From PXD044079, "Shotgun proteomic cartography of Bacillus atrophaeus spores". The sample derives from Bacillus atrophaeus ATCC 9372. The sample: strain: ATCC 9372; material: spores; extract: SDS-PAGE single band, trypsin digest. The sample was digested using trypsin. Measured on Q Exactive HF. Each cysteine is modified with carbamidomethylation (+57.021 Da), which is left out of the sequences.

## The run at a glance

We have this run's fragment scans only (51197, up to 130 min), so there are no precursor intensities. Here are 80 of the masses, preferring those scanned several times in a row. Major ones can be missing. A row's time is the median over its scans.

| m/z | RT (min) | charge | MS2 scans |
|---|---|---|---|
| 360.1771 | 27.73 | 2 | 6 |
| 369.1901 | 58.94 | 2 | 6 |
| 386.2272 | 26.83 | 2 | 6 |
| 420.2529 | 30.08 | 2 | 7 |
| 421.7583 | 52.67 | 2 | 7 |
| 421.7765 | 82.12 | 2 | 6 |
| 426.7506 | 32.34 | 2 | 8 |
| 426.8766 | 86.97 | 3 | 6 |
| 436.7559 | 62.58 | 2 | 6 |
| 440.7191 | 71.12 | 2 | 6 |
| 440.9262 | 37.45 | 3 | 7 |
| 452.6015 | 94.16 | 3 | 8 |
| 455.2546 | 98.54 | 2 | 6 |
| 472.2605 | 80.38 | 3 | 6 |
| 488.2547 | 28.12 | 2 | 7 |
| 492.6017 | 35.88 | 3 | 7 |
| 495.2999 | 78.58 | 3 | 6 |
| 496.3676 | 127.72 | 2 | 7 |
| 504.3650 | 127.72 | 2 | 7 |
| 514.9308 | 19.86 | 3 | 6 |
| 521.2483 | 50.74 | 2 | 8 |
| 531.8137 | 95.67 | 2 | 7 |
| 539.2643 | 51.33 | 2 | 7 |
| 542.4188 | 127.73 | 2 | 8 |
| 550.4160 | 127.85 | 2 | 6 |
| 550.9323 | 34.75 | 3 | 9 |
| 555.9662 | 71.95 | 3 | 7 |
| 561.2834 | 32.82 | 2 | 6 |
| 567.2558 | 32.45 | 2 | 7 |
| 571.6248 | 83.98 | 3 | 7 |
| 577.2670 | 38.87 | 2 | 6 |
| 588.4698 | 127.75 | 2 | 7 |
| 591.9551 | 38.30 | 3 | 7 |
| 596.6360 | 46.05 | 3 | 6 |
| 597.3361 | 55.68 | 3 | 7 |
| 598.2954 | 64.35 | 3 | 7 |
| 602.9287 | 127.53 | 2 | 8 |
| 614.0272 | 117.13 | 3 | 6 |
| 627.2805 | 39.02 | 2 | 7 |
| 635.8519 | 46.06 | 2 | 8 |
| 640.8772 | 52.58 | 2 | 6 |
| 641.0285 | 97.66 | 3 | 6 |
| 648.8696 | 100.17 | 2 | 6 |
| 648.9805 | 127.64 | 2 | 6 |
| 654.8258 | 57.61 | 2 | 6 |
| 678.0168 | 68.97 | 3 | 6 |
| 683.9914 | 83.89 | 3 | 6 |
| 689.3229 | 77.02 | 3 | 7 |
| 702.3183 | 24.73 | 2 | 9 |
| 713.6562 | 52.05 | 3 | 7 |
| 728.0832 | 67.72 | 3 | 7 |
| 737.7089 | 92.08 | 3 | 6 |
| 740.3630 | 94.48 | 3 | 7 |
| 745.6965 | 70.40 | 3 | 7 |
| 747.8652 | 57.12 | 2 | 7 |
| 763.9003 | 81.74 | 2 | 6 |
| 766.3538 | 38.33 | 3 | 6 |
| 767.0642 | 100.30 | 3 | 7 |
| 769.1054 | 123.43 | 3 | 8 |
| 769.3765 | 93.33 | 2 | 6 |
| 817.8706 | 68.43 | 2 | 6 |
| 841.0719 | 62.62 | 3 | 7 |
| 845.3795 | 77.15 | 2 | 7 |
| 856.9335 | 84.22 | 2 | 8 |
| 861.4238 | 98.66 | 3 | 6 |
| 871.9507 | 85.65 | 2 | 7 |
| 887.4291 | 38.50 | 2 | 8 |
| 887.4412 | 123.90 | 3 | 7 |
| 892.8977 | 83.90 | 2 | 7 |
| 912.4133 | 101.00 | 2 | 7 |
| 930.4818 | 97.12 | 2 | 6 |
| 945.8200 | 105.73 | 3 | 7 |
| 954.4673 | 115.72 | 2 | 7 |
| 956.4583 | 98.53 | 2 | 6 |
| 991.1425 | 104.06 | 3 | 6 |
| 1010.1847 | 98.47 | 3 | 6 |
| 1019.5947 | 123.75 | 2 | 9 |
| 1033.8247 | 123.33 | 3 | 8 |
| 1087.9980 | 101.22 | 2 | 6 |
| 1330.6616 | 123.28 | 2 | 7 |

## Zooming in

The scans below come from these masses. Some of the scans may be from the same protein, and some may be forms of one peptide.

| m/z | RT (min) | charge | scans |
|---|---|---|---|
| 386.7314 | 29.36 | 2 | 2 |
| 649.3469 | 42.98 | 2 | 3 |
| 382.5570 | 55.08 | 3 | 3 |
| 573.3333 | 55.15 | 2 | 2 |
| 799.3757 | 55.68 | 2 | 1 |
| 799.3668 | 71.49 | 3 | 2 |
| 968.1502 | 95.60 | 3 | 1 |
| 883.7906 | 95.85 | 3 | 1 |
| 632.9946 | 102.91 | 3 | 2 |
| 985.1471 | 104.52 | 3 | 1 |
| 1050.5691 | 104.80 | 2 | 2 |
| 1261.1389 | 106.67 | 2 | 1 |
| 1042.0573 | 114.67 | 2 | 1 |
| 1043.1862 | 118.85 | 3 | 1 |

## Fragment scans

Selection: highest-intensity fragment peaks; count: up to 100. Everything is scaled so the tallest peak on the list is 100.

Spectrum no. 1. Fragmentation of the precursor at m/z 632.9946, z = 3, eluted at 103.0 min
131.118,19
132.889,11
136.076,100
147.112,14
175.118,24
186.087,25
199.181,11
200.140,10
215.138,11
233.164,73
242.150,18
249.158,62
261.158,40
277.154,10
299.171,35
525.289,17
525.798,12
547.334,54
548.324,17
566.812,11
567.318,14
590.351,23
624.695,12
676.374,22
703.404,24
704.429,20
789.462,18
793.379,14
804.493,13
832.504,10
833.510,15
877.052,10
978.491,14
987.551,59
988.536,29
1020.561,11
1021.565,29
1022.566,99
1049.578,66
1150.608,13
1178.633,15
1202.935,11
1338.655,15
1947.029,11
Fragment annotation: 147.112 y1 +K; 547.334 y4 +PFR; 676.374 y5 +E; 789.462 y6 +L; 1049.578 y8 +PY; 525.289 y8²⁺; 1178.633 y9 +E; 1338.655 y10 +C; 261.158 b2 +FL; 233.164 a2; 299.171 internal-LAN; 136.076 immonium Y
Possible peptides:
- FLANICEPYLEPFRK [confident]
Source protein: YlmG (BATR1942_05495, A0ABM5LVY7)

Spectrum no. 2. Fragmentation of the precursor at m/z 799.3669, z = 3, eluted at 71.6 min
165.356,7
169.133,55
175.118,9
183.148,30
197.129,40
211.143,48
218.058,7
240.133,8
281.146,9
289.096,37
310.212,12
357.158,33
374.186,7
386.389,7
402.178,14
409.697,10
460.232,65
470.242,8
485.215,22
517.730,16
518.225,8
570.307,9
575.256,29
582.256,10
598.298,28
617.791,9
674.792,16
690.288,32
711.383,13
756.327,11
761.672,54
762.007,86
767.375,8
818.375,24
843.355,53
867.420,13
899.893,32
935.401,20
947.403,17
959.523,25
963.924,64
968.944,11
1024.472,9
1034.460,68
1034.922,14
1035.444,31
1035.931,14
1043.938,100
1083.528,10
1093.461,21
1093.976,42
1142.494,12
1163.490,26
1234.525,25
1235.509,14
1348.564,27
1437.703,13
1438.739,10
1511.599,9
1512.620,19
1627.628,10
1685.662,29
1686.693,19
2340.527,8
Fragment annotation: 175.118 y1 +R; 460.232 y4 +MGP; 575.256 y5 +D; 690.288 y6 +D; 818.375 y7 +K; 409.697 y7²⁺; 1034.460 y9 +SE; 517.730 y9²⁺; 1163.490 y10 +E; 582.256 y10²⁺; 1234.525 y11 +A; 1348.564 y12 +N; 674.792 y12²⁺; 756.327 y13²⁺ +Y; 843.355 y15²⁺ +SS; 899.893 y16²⁺ +I; 935.401 y17²⁺ +A; 963.924 y18²⁺ +G; 1043.938 y19²⁺ +C; 1093.461 y20²⁺ +V; 761.672 y21³⁺ +P; 211.143 b2 +IP; 310.212 b3 +V; 470.242 b4 +C; 598.298 b6 +GA; 711.383 b7 +I; 968.944 b18²⁺; 1034.922 y19-H2O²⁺; 1035.444 y19-NH3²⁺; 183.148 a2; 570.307 a6; 169.133 internal-PV-CO; 197.129 internal-PV; 218.058 internal-CG; 289.096 internal-CGA; 357.158 internal-PVC; 402.178 internal-CGAI; 485.215 internal-PVCGA; 762.007 y21³⁺ isotope
Possible peptides:
- IPVCGAISSYNAESEKDDMGPR [confident]
Source protein: Oxidoreductase (BATR1942_01325, A0ABM5LU34)

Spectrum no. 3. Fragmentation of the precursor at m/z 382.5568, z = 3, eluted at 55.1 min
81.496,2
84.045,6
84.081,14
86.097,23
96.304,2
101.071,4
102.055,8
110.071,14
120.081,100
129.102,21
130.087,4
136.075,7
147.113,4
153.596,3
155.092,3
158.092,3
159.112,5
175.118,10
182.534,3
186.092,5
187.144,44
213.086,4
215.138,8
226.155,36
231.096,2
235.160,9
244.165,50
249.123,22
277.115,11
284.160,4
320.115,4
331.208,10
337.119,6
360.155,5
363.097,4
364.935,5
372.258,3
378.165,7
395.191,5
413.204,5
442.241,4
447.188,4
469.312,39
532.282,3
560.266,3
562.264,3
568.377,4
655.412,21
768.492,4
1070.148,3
Fragment annotation: 147.113 y1 +K; 244.165 y2 +P; 372.258 y3 +K; 469.312 y4 +P; 235.160 y4²⁺; 568.377 y5 +V; 655.412 y6 +S; 768.492 y7 +I; 277.115 b2 +FE; 378.165 b3 +T; 129.102 y1-H2O; 130.087 y1-NH3; 226.155 y2-H2O; 360.155 b3-H2O; 560.266 b5-H2O; 249.123 a2; 187.144 internal-TI-CO; 213.086 internal-ET-H2O; 215.138 internal-TI; 231.096 internal-ET; 284.160 internal-SVP; 84.045 immonium E-H2O; 84.081 immonium K-NH3; 86.097 immonium L/I; 102.055 immonium E; 120.081 immonium F
Possible peptides:
- FETISVPKPK [confident]
Source protein: Oxidoreductase (BATR1942_01325, A0ABM5LU34)

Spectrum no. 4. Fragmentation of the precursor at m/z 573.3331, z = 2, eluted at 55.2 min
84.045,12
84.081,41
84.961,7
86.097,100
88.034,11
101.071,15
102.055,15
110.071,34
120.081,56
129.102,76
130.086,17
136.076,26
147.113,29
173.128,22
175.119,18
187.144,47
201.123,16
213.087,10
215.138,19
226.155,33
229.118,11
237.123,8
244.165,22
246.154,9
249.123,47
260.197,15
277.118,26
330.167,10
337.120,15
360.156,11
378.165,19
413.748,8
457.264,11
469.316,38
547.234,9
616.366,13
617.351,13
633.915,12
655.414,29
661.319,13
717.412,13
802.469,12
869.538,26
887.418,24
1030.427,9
Same neutral mass as scan 3, at another charge and at about the same time. Shared peaks include scan 3's b2, b3, y1, y2, y4 and y6.
Fragment annotation: 147.113 y1 +K; 244.165 y2 +P; 469.316 y4 +PK; 655.414 y6 +SV; 869.538 y8 +TI; 277.118 b2 +FE; 378.165 b3 +T; 129.102 y1-H2O; 130.086 y1-NH3; 226.155 y2-H2O; 360.156 b3-H2O; 249.123 a2; 173.128 internal-IS-CO; 187.144 internal-TI-CO; 201.123 internal-IS; 215.138 internal-TI; 84.045 immonium E-H2O; 84.081 immonium K-NH3; 86.097 immonium L/I; 102.055 immonium E; 120.081 immonium F
Possible peptides:
- FETISVPKPK [confident]
Source protein: Oxidoreductase (BATR1942_01325, A0ABM5LU34)

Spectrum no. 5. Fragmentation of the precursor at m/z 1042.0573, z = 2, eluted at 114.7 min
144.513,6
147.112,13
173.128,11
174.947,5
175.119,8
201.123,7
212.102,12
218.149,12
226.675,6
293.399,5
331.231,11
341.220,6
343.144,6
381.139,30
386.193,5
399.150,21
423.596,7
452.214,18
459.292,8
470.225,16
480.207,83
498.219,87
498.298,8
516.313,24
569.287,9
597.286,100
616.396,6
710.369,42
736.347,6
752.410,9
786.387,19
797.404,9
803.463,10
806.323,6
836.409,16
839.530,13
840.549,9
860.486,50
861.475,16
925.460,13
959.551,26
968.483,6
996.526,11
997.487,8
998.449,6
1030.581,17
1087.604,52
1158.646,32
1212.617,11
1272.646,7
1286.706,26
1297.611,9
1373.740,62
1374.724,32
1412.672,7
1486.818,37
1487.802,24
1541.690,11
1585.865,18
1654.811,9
Fragment annotation: 147.112 y1 +K; 218.149 y2 +A; 331.231 y3 +I; 459.292 y4 +Q; 516.313 y5 +G; 803.463 y8 +STV; 860.486 y9 +G; 959.551 y10 +V; 1030.581 y11 +A; 1087.604 y12 +G; 1158.646 y13 +A; 1286.706 y15 +GA; 1373.740 y16 +S; 1486.818 y17 +I; 399.150 b4; 498.219 b5 +V; 597.286 b6 +V; 710.369 b7 +I; 797.404 b8 +S; 925.460 b10 +GA; 201.123 y2-NH3; 381.139 b4-H2O; 480.207 b5-H2O; 836.409 b9-H2O; 470.225 a5
Possible peptides:
- [-17.0265]-QGETVVISGAAGAVGSTVGQIAK [confident]
Source protein: Oxidoreductase (BATR1942_01325, A0ABM5LU34)

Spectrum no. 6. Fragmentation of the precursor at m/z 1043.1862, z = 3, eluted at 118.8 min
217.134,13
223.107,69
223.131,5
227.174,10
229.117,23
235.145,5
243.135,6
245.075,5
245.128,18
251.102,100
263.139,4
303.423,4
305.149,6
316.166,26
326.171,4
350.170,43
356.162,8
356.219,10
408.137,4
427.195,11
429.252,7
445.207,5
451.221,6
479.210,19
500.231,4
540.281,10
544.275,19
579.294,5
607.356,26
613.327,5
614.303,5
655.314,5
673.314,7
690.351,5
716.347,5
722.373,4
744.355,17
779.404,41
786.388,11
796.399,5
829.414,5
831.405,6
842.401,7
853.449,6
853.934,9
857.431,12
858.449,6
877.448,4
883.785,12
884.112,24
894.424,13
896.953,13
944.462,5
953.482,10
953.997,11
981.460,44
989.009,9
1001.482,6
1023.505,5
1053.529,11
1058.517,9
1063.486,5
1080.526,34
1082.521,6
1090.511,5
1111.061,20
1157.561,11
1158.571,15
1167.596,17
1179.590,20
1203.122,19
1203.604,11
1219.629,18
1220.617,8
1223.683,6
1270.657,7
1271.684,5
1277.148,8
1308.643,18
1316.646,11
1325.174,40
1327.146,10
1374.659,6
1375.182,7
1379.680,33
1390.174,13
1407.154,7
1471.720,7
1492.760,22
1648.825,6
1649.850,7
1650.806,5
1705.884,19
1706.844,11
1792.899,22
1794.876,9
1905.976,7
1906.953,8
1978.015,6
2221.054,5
Fragment annotation: 607.356 y5; 722.373 y6 +D; 779.404 y7 +G; 894.424 y8 +D; 981.460 y9 +S; 1080.526 y10 +V; 1179.590 y11 +V; 1308.643 y12 +E; 1379.680 y13 +A; 690.351 y13²⁺; 1492.760 y14 +I; 1648.825 y16 +GV; 1705.884 y17 +G; 853.449 y17²⁺; 1792.899 y18 +S; 896.953 y18²⁺; 1905.976 y19 +L; 953.482 y19²⁺; 989.009 y20²⁺ +A; 1053.529 y21²⁺ +E; 2221.054 y22 +D; 1111.061 y22²⁺; 1167.596 y23²⁺ +L; 1203.122 y24²⁺ +A; 1325.174 y26²⁺ +PF; 251.102 b2 +SY; 350.170 b3 +V; 479.210 b4 +E; 1063.486 y10-NH3; 1158.571 y23-H2O²⁺; 1316.646 y26-NH3²⁺; 223.107 a2; 217.134 internal-PF-CO; 229.117 internal-VE; 235.145 internal-YV-CO; 245.075 internal-DE; 245.128 internal-PF; 263.139 internal-YV; 316.166 internal-PFA; 326.171 internal-VEP; 445.207 internal-EPFA; 544.275 internal-PFALD; 673.314 internal-PFALDE
Possible peptides:
- SYVEPFALDEALSGGVIAEVVSDGDGQFKK [confident]
Source protein: Oxidoreductase (BATR1942_01325, A0ABM5LU34)

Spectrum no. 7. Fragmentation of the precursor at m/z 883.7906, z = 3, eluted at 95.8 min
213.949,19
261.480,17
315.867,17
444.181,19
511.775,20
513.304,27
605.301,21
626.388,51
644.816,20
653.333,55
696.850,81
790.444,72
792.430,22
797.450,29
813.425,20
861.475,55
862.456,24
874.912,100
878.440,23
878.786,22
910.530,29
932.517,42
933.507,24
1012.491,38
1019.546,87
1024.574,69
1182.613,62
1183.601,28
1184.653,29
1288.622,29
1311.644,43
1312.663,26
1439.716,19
Fragment annotation: 790.444 y7; 861.475 y8 +A; 932.517 y9 +A; 1019.546 y10 +S; 1182.613 y11 +Y; 1311.644 y12 +E; 1439.716 y13 +Q; 1012.491 y18²⁺; 513.304 b5; 626.388 b6 +I; 797.450 b8 +GN; 910.530 b9 +L; 1024.574 b10 +N
Possible peptides:
- KGDIVIGNLNWQEYSAASESALRK [confident]
Source protein: Oxidoreductase (BATR1942_01325, A0ABM5LU34)

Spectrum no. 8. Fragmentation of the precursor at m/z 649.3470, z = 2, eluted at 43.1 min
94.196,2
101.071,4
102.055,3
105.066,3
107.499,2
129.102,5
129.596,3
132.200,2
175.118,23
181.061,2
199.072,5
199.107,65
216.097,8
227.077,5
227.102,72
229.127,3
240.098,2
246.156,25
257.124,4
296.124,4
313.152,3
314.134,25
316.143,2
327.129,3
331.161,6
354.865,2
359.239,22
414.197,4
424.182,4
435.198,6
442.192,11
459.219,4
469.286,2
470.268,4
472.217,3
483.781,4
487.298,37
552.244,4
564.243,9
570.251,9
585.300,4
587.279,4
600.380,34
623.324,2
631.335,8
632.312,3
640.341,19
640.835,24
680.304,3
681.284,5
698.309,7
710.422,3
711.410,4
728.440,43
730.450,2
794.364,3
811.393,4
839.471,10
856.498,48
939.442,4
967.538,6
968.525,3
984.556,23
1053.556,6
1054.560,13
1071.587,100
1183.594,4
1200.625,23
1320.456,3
Fragment annotation: 175.118 y1 +R; 246.156 y2 +A; 359.239 y3 +L; 487.298 y4 +Q; 600.380 y5 +I; 728.440 y6 +Q; 856.498 y7 +Q; 984.556 y8 +Q; 1071.587 y9 +S; 1200.625 y10 +E; 227.102 b2 +PE; 314.134 b3 +S; 442.192 b4 +Q; 570.251 b5 +Q; 698.309 b6 +Q; 811.393 b7 +I; 939.442 b8 +Q; 229.127 y2-NH3; 469.286 y4-H2O; 470.268 y4-NH3; 711.410 y6-NH3; 839.471 y7-NH3; 967.538 y8-NH3; 1054.560 y9-NH3; 1183.594 y10-NH3; 296.124 b3-H2O; 424.182 b4-H2O; 552.244 b5-H2O; 680.304 b6-H2O; 681.284 b6-NH3; 794.364 b7-NH3; 199.107 a2; 414.197 a4; 640.341 parent-H2O²⁺; 640.835 parent-NH3²⁺; 216.097 internal-SQ; 257.124 internal-QQ; 472.217 internal-SQQQ; 101.071 immonium Q; 102.055 immonium E
Possible peptides:
- PESQQQIQLAR [confident]
Source protein: Oxidoreductase (BATR1942_01325, A0ABM5LU34)

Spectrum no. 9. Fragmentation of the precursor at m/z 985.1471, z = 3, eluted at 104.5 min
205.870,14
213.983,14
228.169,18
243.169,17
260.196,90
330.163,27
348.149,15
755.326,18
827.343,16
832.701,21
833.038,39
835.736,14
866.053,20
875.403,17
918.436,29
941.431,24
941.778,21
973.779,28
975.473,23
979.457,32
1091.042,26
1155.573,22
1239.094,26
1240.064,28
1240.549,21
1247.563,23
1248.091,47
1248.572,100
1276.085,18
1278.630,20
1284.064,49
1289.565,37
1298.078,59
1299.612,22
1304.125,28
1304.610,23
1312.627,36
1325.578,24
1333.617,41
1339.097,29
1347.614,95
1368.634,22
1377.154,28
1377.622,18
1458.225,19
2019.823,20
Fragment annotation: 260.196 y2 +KL; 1091.042 y20²⁺; 1155.573 y21²⁺ +E; 1248.091 y23²⁺ +GQ; 1312.627 y24²⁺ +E; 1377.154 y25²⁺ +E; 918.436 y25³⁺; 330.163 b3 +SLE; 1248.572 b23²⁺; 1298.078 b24²⁺ +V; 1347.614 b25²⁺ +V; 243.169 y2-NH3; 1239.094 y23-H2O²⁺; 1304.125 y24-NH3²⁺; 1368.634 y25-NH3²⁺; 755.326 b7-H2O; 941.431 b9-H2O; 1289.565 b24-NH3²⁺; 1339.097 b25-NH3²⁺; 979.457 parent-NH3³⁺; 228.169 internal-VK
Possible peptides:
- SLEEGQEVSFEIVEGNRGPQASNVVKL + a calcium ion in place of two protons (+37.947 Da) (site open) [possible]
Source protein: RNA-helicase co-factor (BATR1942_08815, A0ABM5LXX8), if the peptide is right

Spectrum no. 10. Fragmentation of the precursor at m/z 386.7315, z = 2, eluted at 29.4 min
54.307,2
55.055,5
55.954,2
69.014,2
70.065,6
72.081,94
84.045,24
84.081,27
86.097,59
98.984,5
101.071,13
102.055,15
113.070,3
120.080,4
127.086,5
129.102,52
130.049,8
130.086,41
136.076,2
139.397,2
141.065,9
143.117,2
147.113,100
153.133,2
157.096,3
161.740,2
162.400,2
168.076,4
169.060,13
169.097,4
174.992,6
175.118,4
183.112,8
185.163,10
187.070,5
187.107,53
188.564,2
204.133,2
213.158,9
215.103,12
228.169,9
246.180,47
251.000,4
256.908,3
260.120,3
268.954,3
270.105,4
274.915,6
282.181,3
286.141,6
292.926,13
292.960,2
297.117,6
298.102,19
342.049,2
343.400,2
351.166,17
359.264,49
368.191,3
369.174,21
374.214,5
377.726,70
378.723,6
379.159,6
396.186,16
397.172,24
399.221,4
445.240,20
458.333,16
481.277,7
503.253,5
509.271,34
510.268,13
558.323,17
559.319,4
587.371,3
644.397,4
Fragment annotation: 147.113 y1 +K; 246.180 y2 +V; 359.264 y3 +L; 458.333 y4 +V; 587.371 y5 +E; 644.397 y6 +G; 129.102 y1-H2O; 130.086 y1-NH3; 228.169 y2-H2O; 168.076 b2-H2O; 169.060 b2-NH3; 297.117 b3-H2O; 298.102 b3-NH3; 396.186 b4-H2O; 397.172 b4-NH3; 509.271 b5-H2O; 101.071 a1; 377.726 parent-H2O²⁺; 185.163 internal-VL-CO; 187.070 internal-GE; 213.158 internal-VL; 286.141 internal-GEV; 399.221 internal-GEVL; 72.081 immonium V; 84.045 immonium E-H2O; 84.081 immonium K-NH3; 86.097 immonium L/I; 102.055 immonium E
Possible peptides:
- QGEVLVK [confident]
Source protein: Oxidoreductase (BATR1942_01325, A0ABM5LU34)

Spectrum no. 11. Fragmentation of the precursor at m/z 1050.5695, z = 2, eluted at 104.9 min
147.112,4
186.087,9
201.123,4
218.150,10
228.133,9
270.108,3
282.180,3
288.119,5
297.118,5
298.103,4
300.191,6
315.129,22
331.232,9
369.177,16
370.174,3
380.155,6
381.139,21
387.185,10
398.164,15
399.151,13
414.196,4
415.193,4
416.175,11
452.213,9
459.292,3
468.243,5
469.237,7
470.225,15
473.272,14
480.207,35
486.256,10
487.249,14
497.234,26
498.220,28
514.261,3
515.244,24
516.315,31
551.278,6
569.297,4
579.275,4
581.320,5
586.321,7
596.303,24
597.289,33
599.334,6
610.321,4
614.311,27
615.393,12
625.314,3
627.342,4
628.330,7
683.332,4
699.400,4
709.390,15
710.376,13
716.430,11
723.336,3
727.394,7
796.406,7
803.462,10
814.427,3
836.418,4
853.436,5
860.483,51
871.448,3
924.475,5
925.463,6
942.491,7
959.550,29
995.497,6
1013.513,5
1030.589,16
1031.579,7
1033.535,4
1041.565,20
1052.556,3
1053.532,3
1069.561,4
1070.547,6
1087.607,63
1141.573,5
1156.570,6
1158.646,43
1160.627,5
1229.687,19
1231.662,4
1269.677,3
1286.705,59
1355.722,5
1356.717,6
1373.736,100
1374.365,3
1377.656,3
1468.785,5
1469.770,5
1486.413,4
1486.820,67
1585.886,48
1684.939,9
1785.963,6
Relative to scan 5, the neutral mass is about 17.02 Da heavier. The peaks in common include that scan's y9, y10, y11, y12, y13, y15, y16 and y17. Moved by the same mass: scan 5's b4 to 416.175, b5 to 515.244, b6 to 614.311, b7 to 727.394, b8 to 814.427.
Fragment annotation: 147.112 y1 +K; 218.150 y2 +A; 331.232 y3 +I; 459.292 y4 +Q; 516.315 y5 +G; 716.430 y7 +TV; 803.462 y8 +S; 860.483 y9 +G; 959.550 y10 +V; 1030.589 y11 +A; 1087.607 y12 +G; 1158.646 y13 +A; 1229.687 y14 +A; 1286.705 y15 +G; 1373.736 y16 +S; 1486.820 y17 +I; 1585.886 y18 +V; 1684.939 y19 +V; 186.087 b2 +QG; 315.129 b3 +E; 416.175 b4 +T; 515.244 b5 +V; 614.311 b6 +V; 727.394 b7 +I; 814.427 b8 +S; 871.448 b9 +G; 942.491 b10 +A; 1013.513 b11 +A; 1070.547 b12 +G; 1141.573 b13 +A; 201.123 y2-NH3; 699.400 y7-NH3; 1269.677 y15-NH3; 1355.722 y16-H2O; 1356.717 y16-NH3; 297.118 b3-H2O; 298.103 b3-NH3; 398.164 b4-H2O; 399.151 b4-NH3; 497.234 b5-H2O; 498.220 b5-NH3; 596.303 b6-H2O; 597.289 b6-NH3; 709.390 b7-H2O; 710.376 b7-NH3; 796.406 b8-H2O; 853.436 b9-H2O; 924.475 b10-H2O; 925.463 b10-NH3; 1053.532 b12-NH3; 487.249 a5; 586.321 a6; 1041.565 parent-H2O²⁺; 228.133 internal-GAV; 270.108 internal-GET-H2O; 282.180 internal-TVV-H2O; 288.119 internal-GET; 300.191 internal-TVV; 387.185 internal-GETV
Possible peptides:
- QGETVVISGAAGAVGSTVGQIAK [confident]
Source protein: Oxidoreductase (BATR1942_01325, A0ABM5LU34)

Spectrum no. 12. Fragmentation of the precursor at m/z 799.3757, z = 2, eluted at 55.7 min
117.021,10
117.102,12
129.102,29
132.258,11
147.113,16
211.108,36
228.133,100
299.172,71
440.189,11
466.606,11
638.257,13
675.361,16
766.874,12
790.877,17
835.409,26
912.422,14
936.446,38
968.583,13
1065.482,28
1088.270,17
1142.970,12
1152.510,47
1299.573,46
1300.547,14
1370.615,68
Fragment annotation: 147.113 y1 +K; 675.361 y6; 835.409 y7 +C; 936.446 y8 +T; 1065.482 y9 +E; 1152.510 y10 +S; 1299.573 y11 +F; 1370.615 y12 +A; 228.133 b2 +VQ; 299.172 b3 +A; 129.102 y1-H2O; 211.108 b2-NH3; 790.877 parent-NH3²⁺
Possible peptides:
- VQAFSETCSQEIAK [probable]
Source protein: Piezosome subunit (BATR1942_10695, A0ABN3ZBA1)

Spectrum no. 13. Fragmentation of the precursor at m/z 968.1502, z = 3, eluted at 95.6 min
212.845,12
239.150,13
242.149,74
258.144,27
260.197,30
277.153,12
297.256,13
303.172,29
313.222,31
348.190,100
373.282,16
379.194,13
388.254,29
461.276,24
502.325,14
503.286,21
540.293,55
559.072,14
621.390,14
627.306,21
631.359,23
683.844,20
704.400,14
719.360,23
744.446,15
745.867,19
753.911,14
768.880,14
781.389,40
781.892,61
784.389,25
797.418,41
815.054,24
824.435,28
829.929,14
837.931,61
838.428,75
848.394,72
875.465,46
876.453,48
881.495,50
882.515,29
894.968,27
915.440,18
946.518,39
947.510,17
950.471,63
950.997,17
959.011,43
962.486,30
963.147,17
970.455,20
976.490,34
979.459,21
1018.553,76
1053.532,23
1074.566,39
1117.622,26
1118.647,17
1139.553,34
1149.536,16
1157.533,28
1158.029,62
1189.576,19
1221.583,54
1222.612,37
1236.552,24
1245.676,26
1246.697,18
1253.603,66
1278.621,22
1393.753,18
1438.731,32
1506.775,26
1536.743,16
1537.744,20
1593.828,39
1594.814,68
Fragment annotation: 388.254 y3 +IQK; 503.286 y4 +D; 848.394 y7 +TED; 976.490 y8 +K; 1139.553 y9 +Y; 1253.603 y10 +N; 627.306 y10²⁺; 683.844 y11²⁺ +I; 719.360 y12²⁺ +A; 1157.533 y19²⁺; 1221.583 y20²⁺ +K; 348.190 b3 +IAY; 461.276 b4 +L; 704.400 b6 +KD; 946.518 b8 +EL; 1074.566 b9 +Q; 1536.743 b13; 768.880 b13²⁺; 258.144 y2-NH3; 1236.552 y10-NH3; 970.455 y16-NH3²⁺; 962.486 parent-NH3³⁺; 1158.029 y19²⁺ isotope; 1537.744 b13 isotope
Possible peptides:
- IAYLKDELQFDEAINYKTEDDIQK [confident]
Source protein: Oxidoreductase (BATR1942_01325, A0ABM5LU34)

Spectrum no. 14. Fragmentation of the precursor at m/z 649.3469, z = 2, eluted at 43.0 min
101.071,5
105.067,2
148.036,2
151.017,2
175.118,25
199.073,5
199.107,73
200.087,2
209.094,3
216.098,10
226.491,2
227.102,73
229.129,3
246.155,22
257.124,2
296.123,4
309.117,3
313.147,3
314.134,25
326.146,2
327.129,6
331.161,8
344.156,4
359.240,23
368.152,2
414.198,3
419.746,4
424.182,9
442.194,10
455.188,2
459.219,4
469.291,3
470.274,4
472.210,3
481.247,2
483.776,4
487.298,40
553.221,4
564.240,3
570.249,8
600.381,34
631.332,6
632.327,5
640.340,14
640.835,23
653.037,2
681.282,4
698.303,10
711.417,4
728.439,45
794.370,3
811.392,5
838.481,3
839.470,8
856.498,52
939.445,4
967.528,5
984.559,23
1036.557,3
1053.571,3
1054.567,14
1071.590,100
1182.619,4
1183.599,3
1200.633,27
The same precursor as scan 8 and at about the same time. Recurring here: scan 8's y3, y4, y5, y6, y7, y8, y9 and y10.
Fragment annotation: 175.118 y1 +R; 246.155 y2 +A; 359.240 y3 +L; 487.298 y4 +Q; 600.381 y5 +I; 728.439 y6 +Q; 856.498 y7 +Q; 984.559 y8 +Q; 1071.590 y9 +S; 1200.633 y10 +E; 227.102 b2 +PE; 314.134 b3 +S; 442.194 b4 +Q; 570.249 b5 +Q; 698.303 b6 +Q; 811.392 b7 +I; 939.445 b8 +Q; 229.129 y2-NH3; 470.274 y4-NH3; 711.417 y6-NH3; 839.470 y7-NH3; 967.528 y8-NH3; 1053.571 y9-H2O; 1054.567 y9-NH3; 1182.619 y10-H2O; 1183.599 y10-NH3; 209.094 b2-H2O; 296.123 b3-H2O; 424.182 b4-H2O; 553.221 b5-NH3; 681.282 b6-NH3; 794.370 b7-NH3; 199.107 a2; 414.198 a4; 640.340 parent-H2O²⁺; 640.835 parent-NH3²⁺; 216.098 internal-SQ; 257.124 internal-QQ; 326.146 internal-SQQ-H2O; 344.156 internal-SQQ; 101.071 immonium Q
Possible peptides:
- PESQQQIQLAR [confident]
Source protein: Oxidoreductase (BATR1942_01325, A0ABM5LU34)

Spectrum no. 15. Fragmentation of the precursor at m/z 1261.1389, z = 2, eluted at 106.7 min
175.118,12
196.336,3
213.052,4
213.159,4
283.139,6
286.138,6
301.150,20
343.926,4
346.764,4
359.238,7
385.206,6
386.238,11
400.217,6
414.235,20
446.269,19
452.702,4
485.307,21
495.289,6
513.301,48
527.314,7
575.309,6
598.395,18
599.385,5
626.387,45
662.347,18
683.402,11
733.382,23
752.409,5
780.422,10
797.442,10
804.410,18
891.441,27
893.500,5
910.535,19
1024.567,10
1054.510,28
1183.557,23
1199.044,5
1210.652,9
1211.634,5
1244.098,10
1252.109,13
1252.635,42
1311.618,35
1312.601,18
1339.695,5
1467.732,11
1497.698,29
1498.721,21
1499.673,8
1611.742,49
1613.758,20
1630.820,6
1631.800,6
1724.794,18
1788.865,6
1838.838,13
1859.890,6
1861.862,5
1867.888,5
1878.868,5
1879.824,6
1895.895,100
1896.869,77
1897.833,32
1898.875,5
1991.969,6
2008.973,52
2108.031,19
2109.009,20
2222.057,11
Relative to scan 7, the neutral mass is about 128.09 Da lighter. Shared peaks include scan 7's b5, b6, b8, b9 and b10. Shifted by that mass: scan 7's y7 to 662.347 (y6 here), y8 to 733.382 (y7 here), y10 to 891.441 (y9 here), y11 to 1054.510 (y10 here), y12 to 1183.557 (y11 here).
Fragment annotation: 175.118 y1 +R; 359.238 y3 +AL; 446.269 y4 +S; 575.309 y5 +E; 662.347 y6 +S; 733.382 y7 +A; 804.410 y8 +A; 891.441 y9 +S; 1054.510 y10 +Y; 1183.557 y11 +E; 1311.618 y12 +Q; 1497.698 y13 +W; 1611.742 y14 +N; 1724.794 y15 +L; 1838.838 y16 +N; 1895.895 y17 +G; 2008.973 y18 +I; 2108.031 y19 +V; 301.150 b3 +KGD; 414.235 b4 +I; 513.301 b5 +V; 626.387 b6 +I; 683.402 b7 +G; 797.442 b8 +N; 910.535 b9 +L; 1024.567 b10 +N; 1210.652 b11 +W; 1467.732 b13 +QE; 1630.820 b14 +Y; 1788.865 b16 +SA; 1878.868 y17-NH3; 1991.969 y18-NH3; 283.139 b3-H2O; 495.289 b5-H2O; 780.422 b8-NH3; 893.500 b9-NH3; 386.238 a4; 485.307 a5; 1252.109 parent-H2O²⁺; 1252.635 parent-NH3²⁺; 213.159 internal-IV; 286.138 internal-GDI; 385.206 internal-GDIV
Possible peptides:
- KGDIVIGNLNWQEYSAASESALR [confident]
Source protein: Oxidoreductase (BATR1942_01325, A0ABM5LU34)

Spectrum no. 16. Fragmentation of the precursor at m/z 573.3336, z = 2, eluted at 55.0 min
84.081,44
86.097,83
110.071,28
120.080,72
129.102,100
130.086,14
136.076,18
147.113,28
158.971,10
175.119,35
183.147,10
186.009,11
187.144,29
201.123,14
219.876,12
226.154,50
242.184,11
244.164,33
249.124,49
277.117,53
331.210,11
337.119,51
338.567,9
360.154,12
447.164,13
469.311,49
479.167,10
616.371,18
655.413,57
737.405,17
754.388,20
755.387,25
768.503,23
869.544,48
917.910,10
The same precursor as scan 4 and at about the same time. Shared peaks include that scan's b2, y1, y2, y4, y6 and y8.
Fragment annotation: 147.113 y1 +K; 244.164 y2 +P; 469.311 y4 +PK; 655.413 y6 +SV; 768.503 y7 +I; 869.544 y8 +T; 277.117 b2 +FE; 129.102 y1-H2O; 130.086 y1-NH3; 226.154 y2-H2O; 360.154 b3-H2O; 249.124 a2; 201.123 internal-IS; 84.081 immonium K-NH3; 86.097 immonium L/I; 120.080 immonium F
Possible peptides:
- FETISVPKPK [confident]
Source protein: Oxidoreductase (BATR1942_01325, A0ABM5LU34)

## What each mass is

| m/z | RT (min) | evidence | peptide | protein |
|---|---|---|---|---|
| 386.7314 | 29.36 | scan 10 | QGEVLVK | Oxidoreductase (A0ABM5LU34) |
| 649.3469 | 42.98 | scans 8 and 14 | PESQQQIQLAR | Oxidoreductase (A0ABM5LU34) |
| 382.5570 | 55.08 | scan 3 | FETISVPKPK | Oxidoreductase (A0ABM5LU34) |
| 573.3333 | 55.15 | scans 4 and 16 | FETISVPKPK | Oxidoreductase (A0ABM5LU34) |
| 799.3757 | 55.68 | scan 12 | VQAFSETCSQEIAK | Piezosome subunit (A0ABN3ZBA1) |
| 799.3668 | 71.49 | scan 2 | IPVCGAISSYNAESEKDDMGPR | Oxidoreductase (A0ABM5LU34) |
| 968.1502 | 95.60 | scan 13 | IAYLKDELQFDEAINYKTEDDIQK | Oxidoreductase (A0ABM5LU34) |
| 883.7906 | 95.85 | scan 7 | KGDIVIGNLNWQEYSAASESALRK | Oxidoreductase (A0ABM5LU34) |
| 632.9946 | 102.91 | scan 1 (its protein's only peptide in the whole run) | FLANICEPYLEPFRK | YlmG (A0ABM5LVY7) (rests on one peptide) |
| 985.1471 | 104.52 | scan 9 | SLEEGQEVSFEIVEGNRGPQASNVVKL and a calcium ion in place of two protons (+37.947 Da), position not fixed by the fragments (only a guess) | RNA-helicase co-factor (A0ABM5LXX8), if the peptide is right |
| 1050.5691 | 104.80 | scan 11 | QGETVVISGAAGAVGSTVGQIAK | Oxidoreductase (A0ABM5LU34) |
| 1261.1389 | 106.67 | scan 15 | KGDIVIGNLNWQEYSAASESALR | Oxidoreductase (A0ABM5LU34) |
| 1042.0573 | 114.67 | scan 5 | [-17.0265]-QGETVVISGAAGAVGSTVGQIAK | Oxidoreductase (A0ABM5LU34) |
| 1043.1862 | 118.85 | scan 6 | SYVEPFALDEALSGGVIAEVVSDGDGQFKK | Oxidoreductase (A0ABM5LU34) |

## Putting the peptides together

- Scans 2, 3, 4, 5, 6, 7, 8, 10, 11, 13, 14, 15 and 16: 9 peptides of Oxidoreductase (BATR1942_01325, A0ABM5LU34). These scans cover residues 2-12, 25-41, 60-112, 146-168, 184-207 and 242-263 of its 343 residues.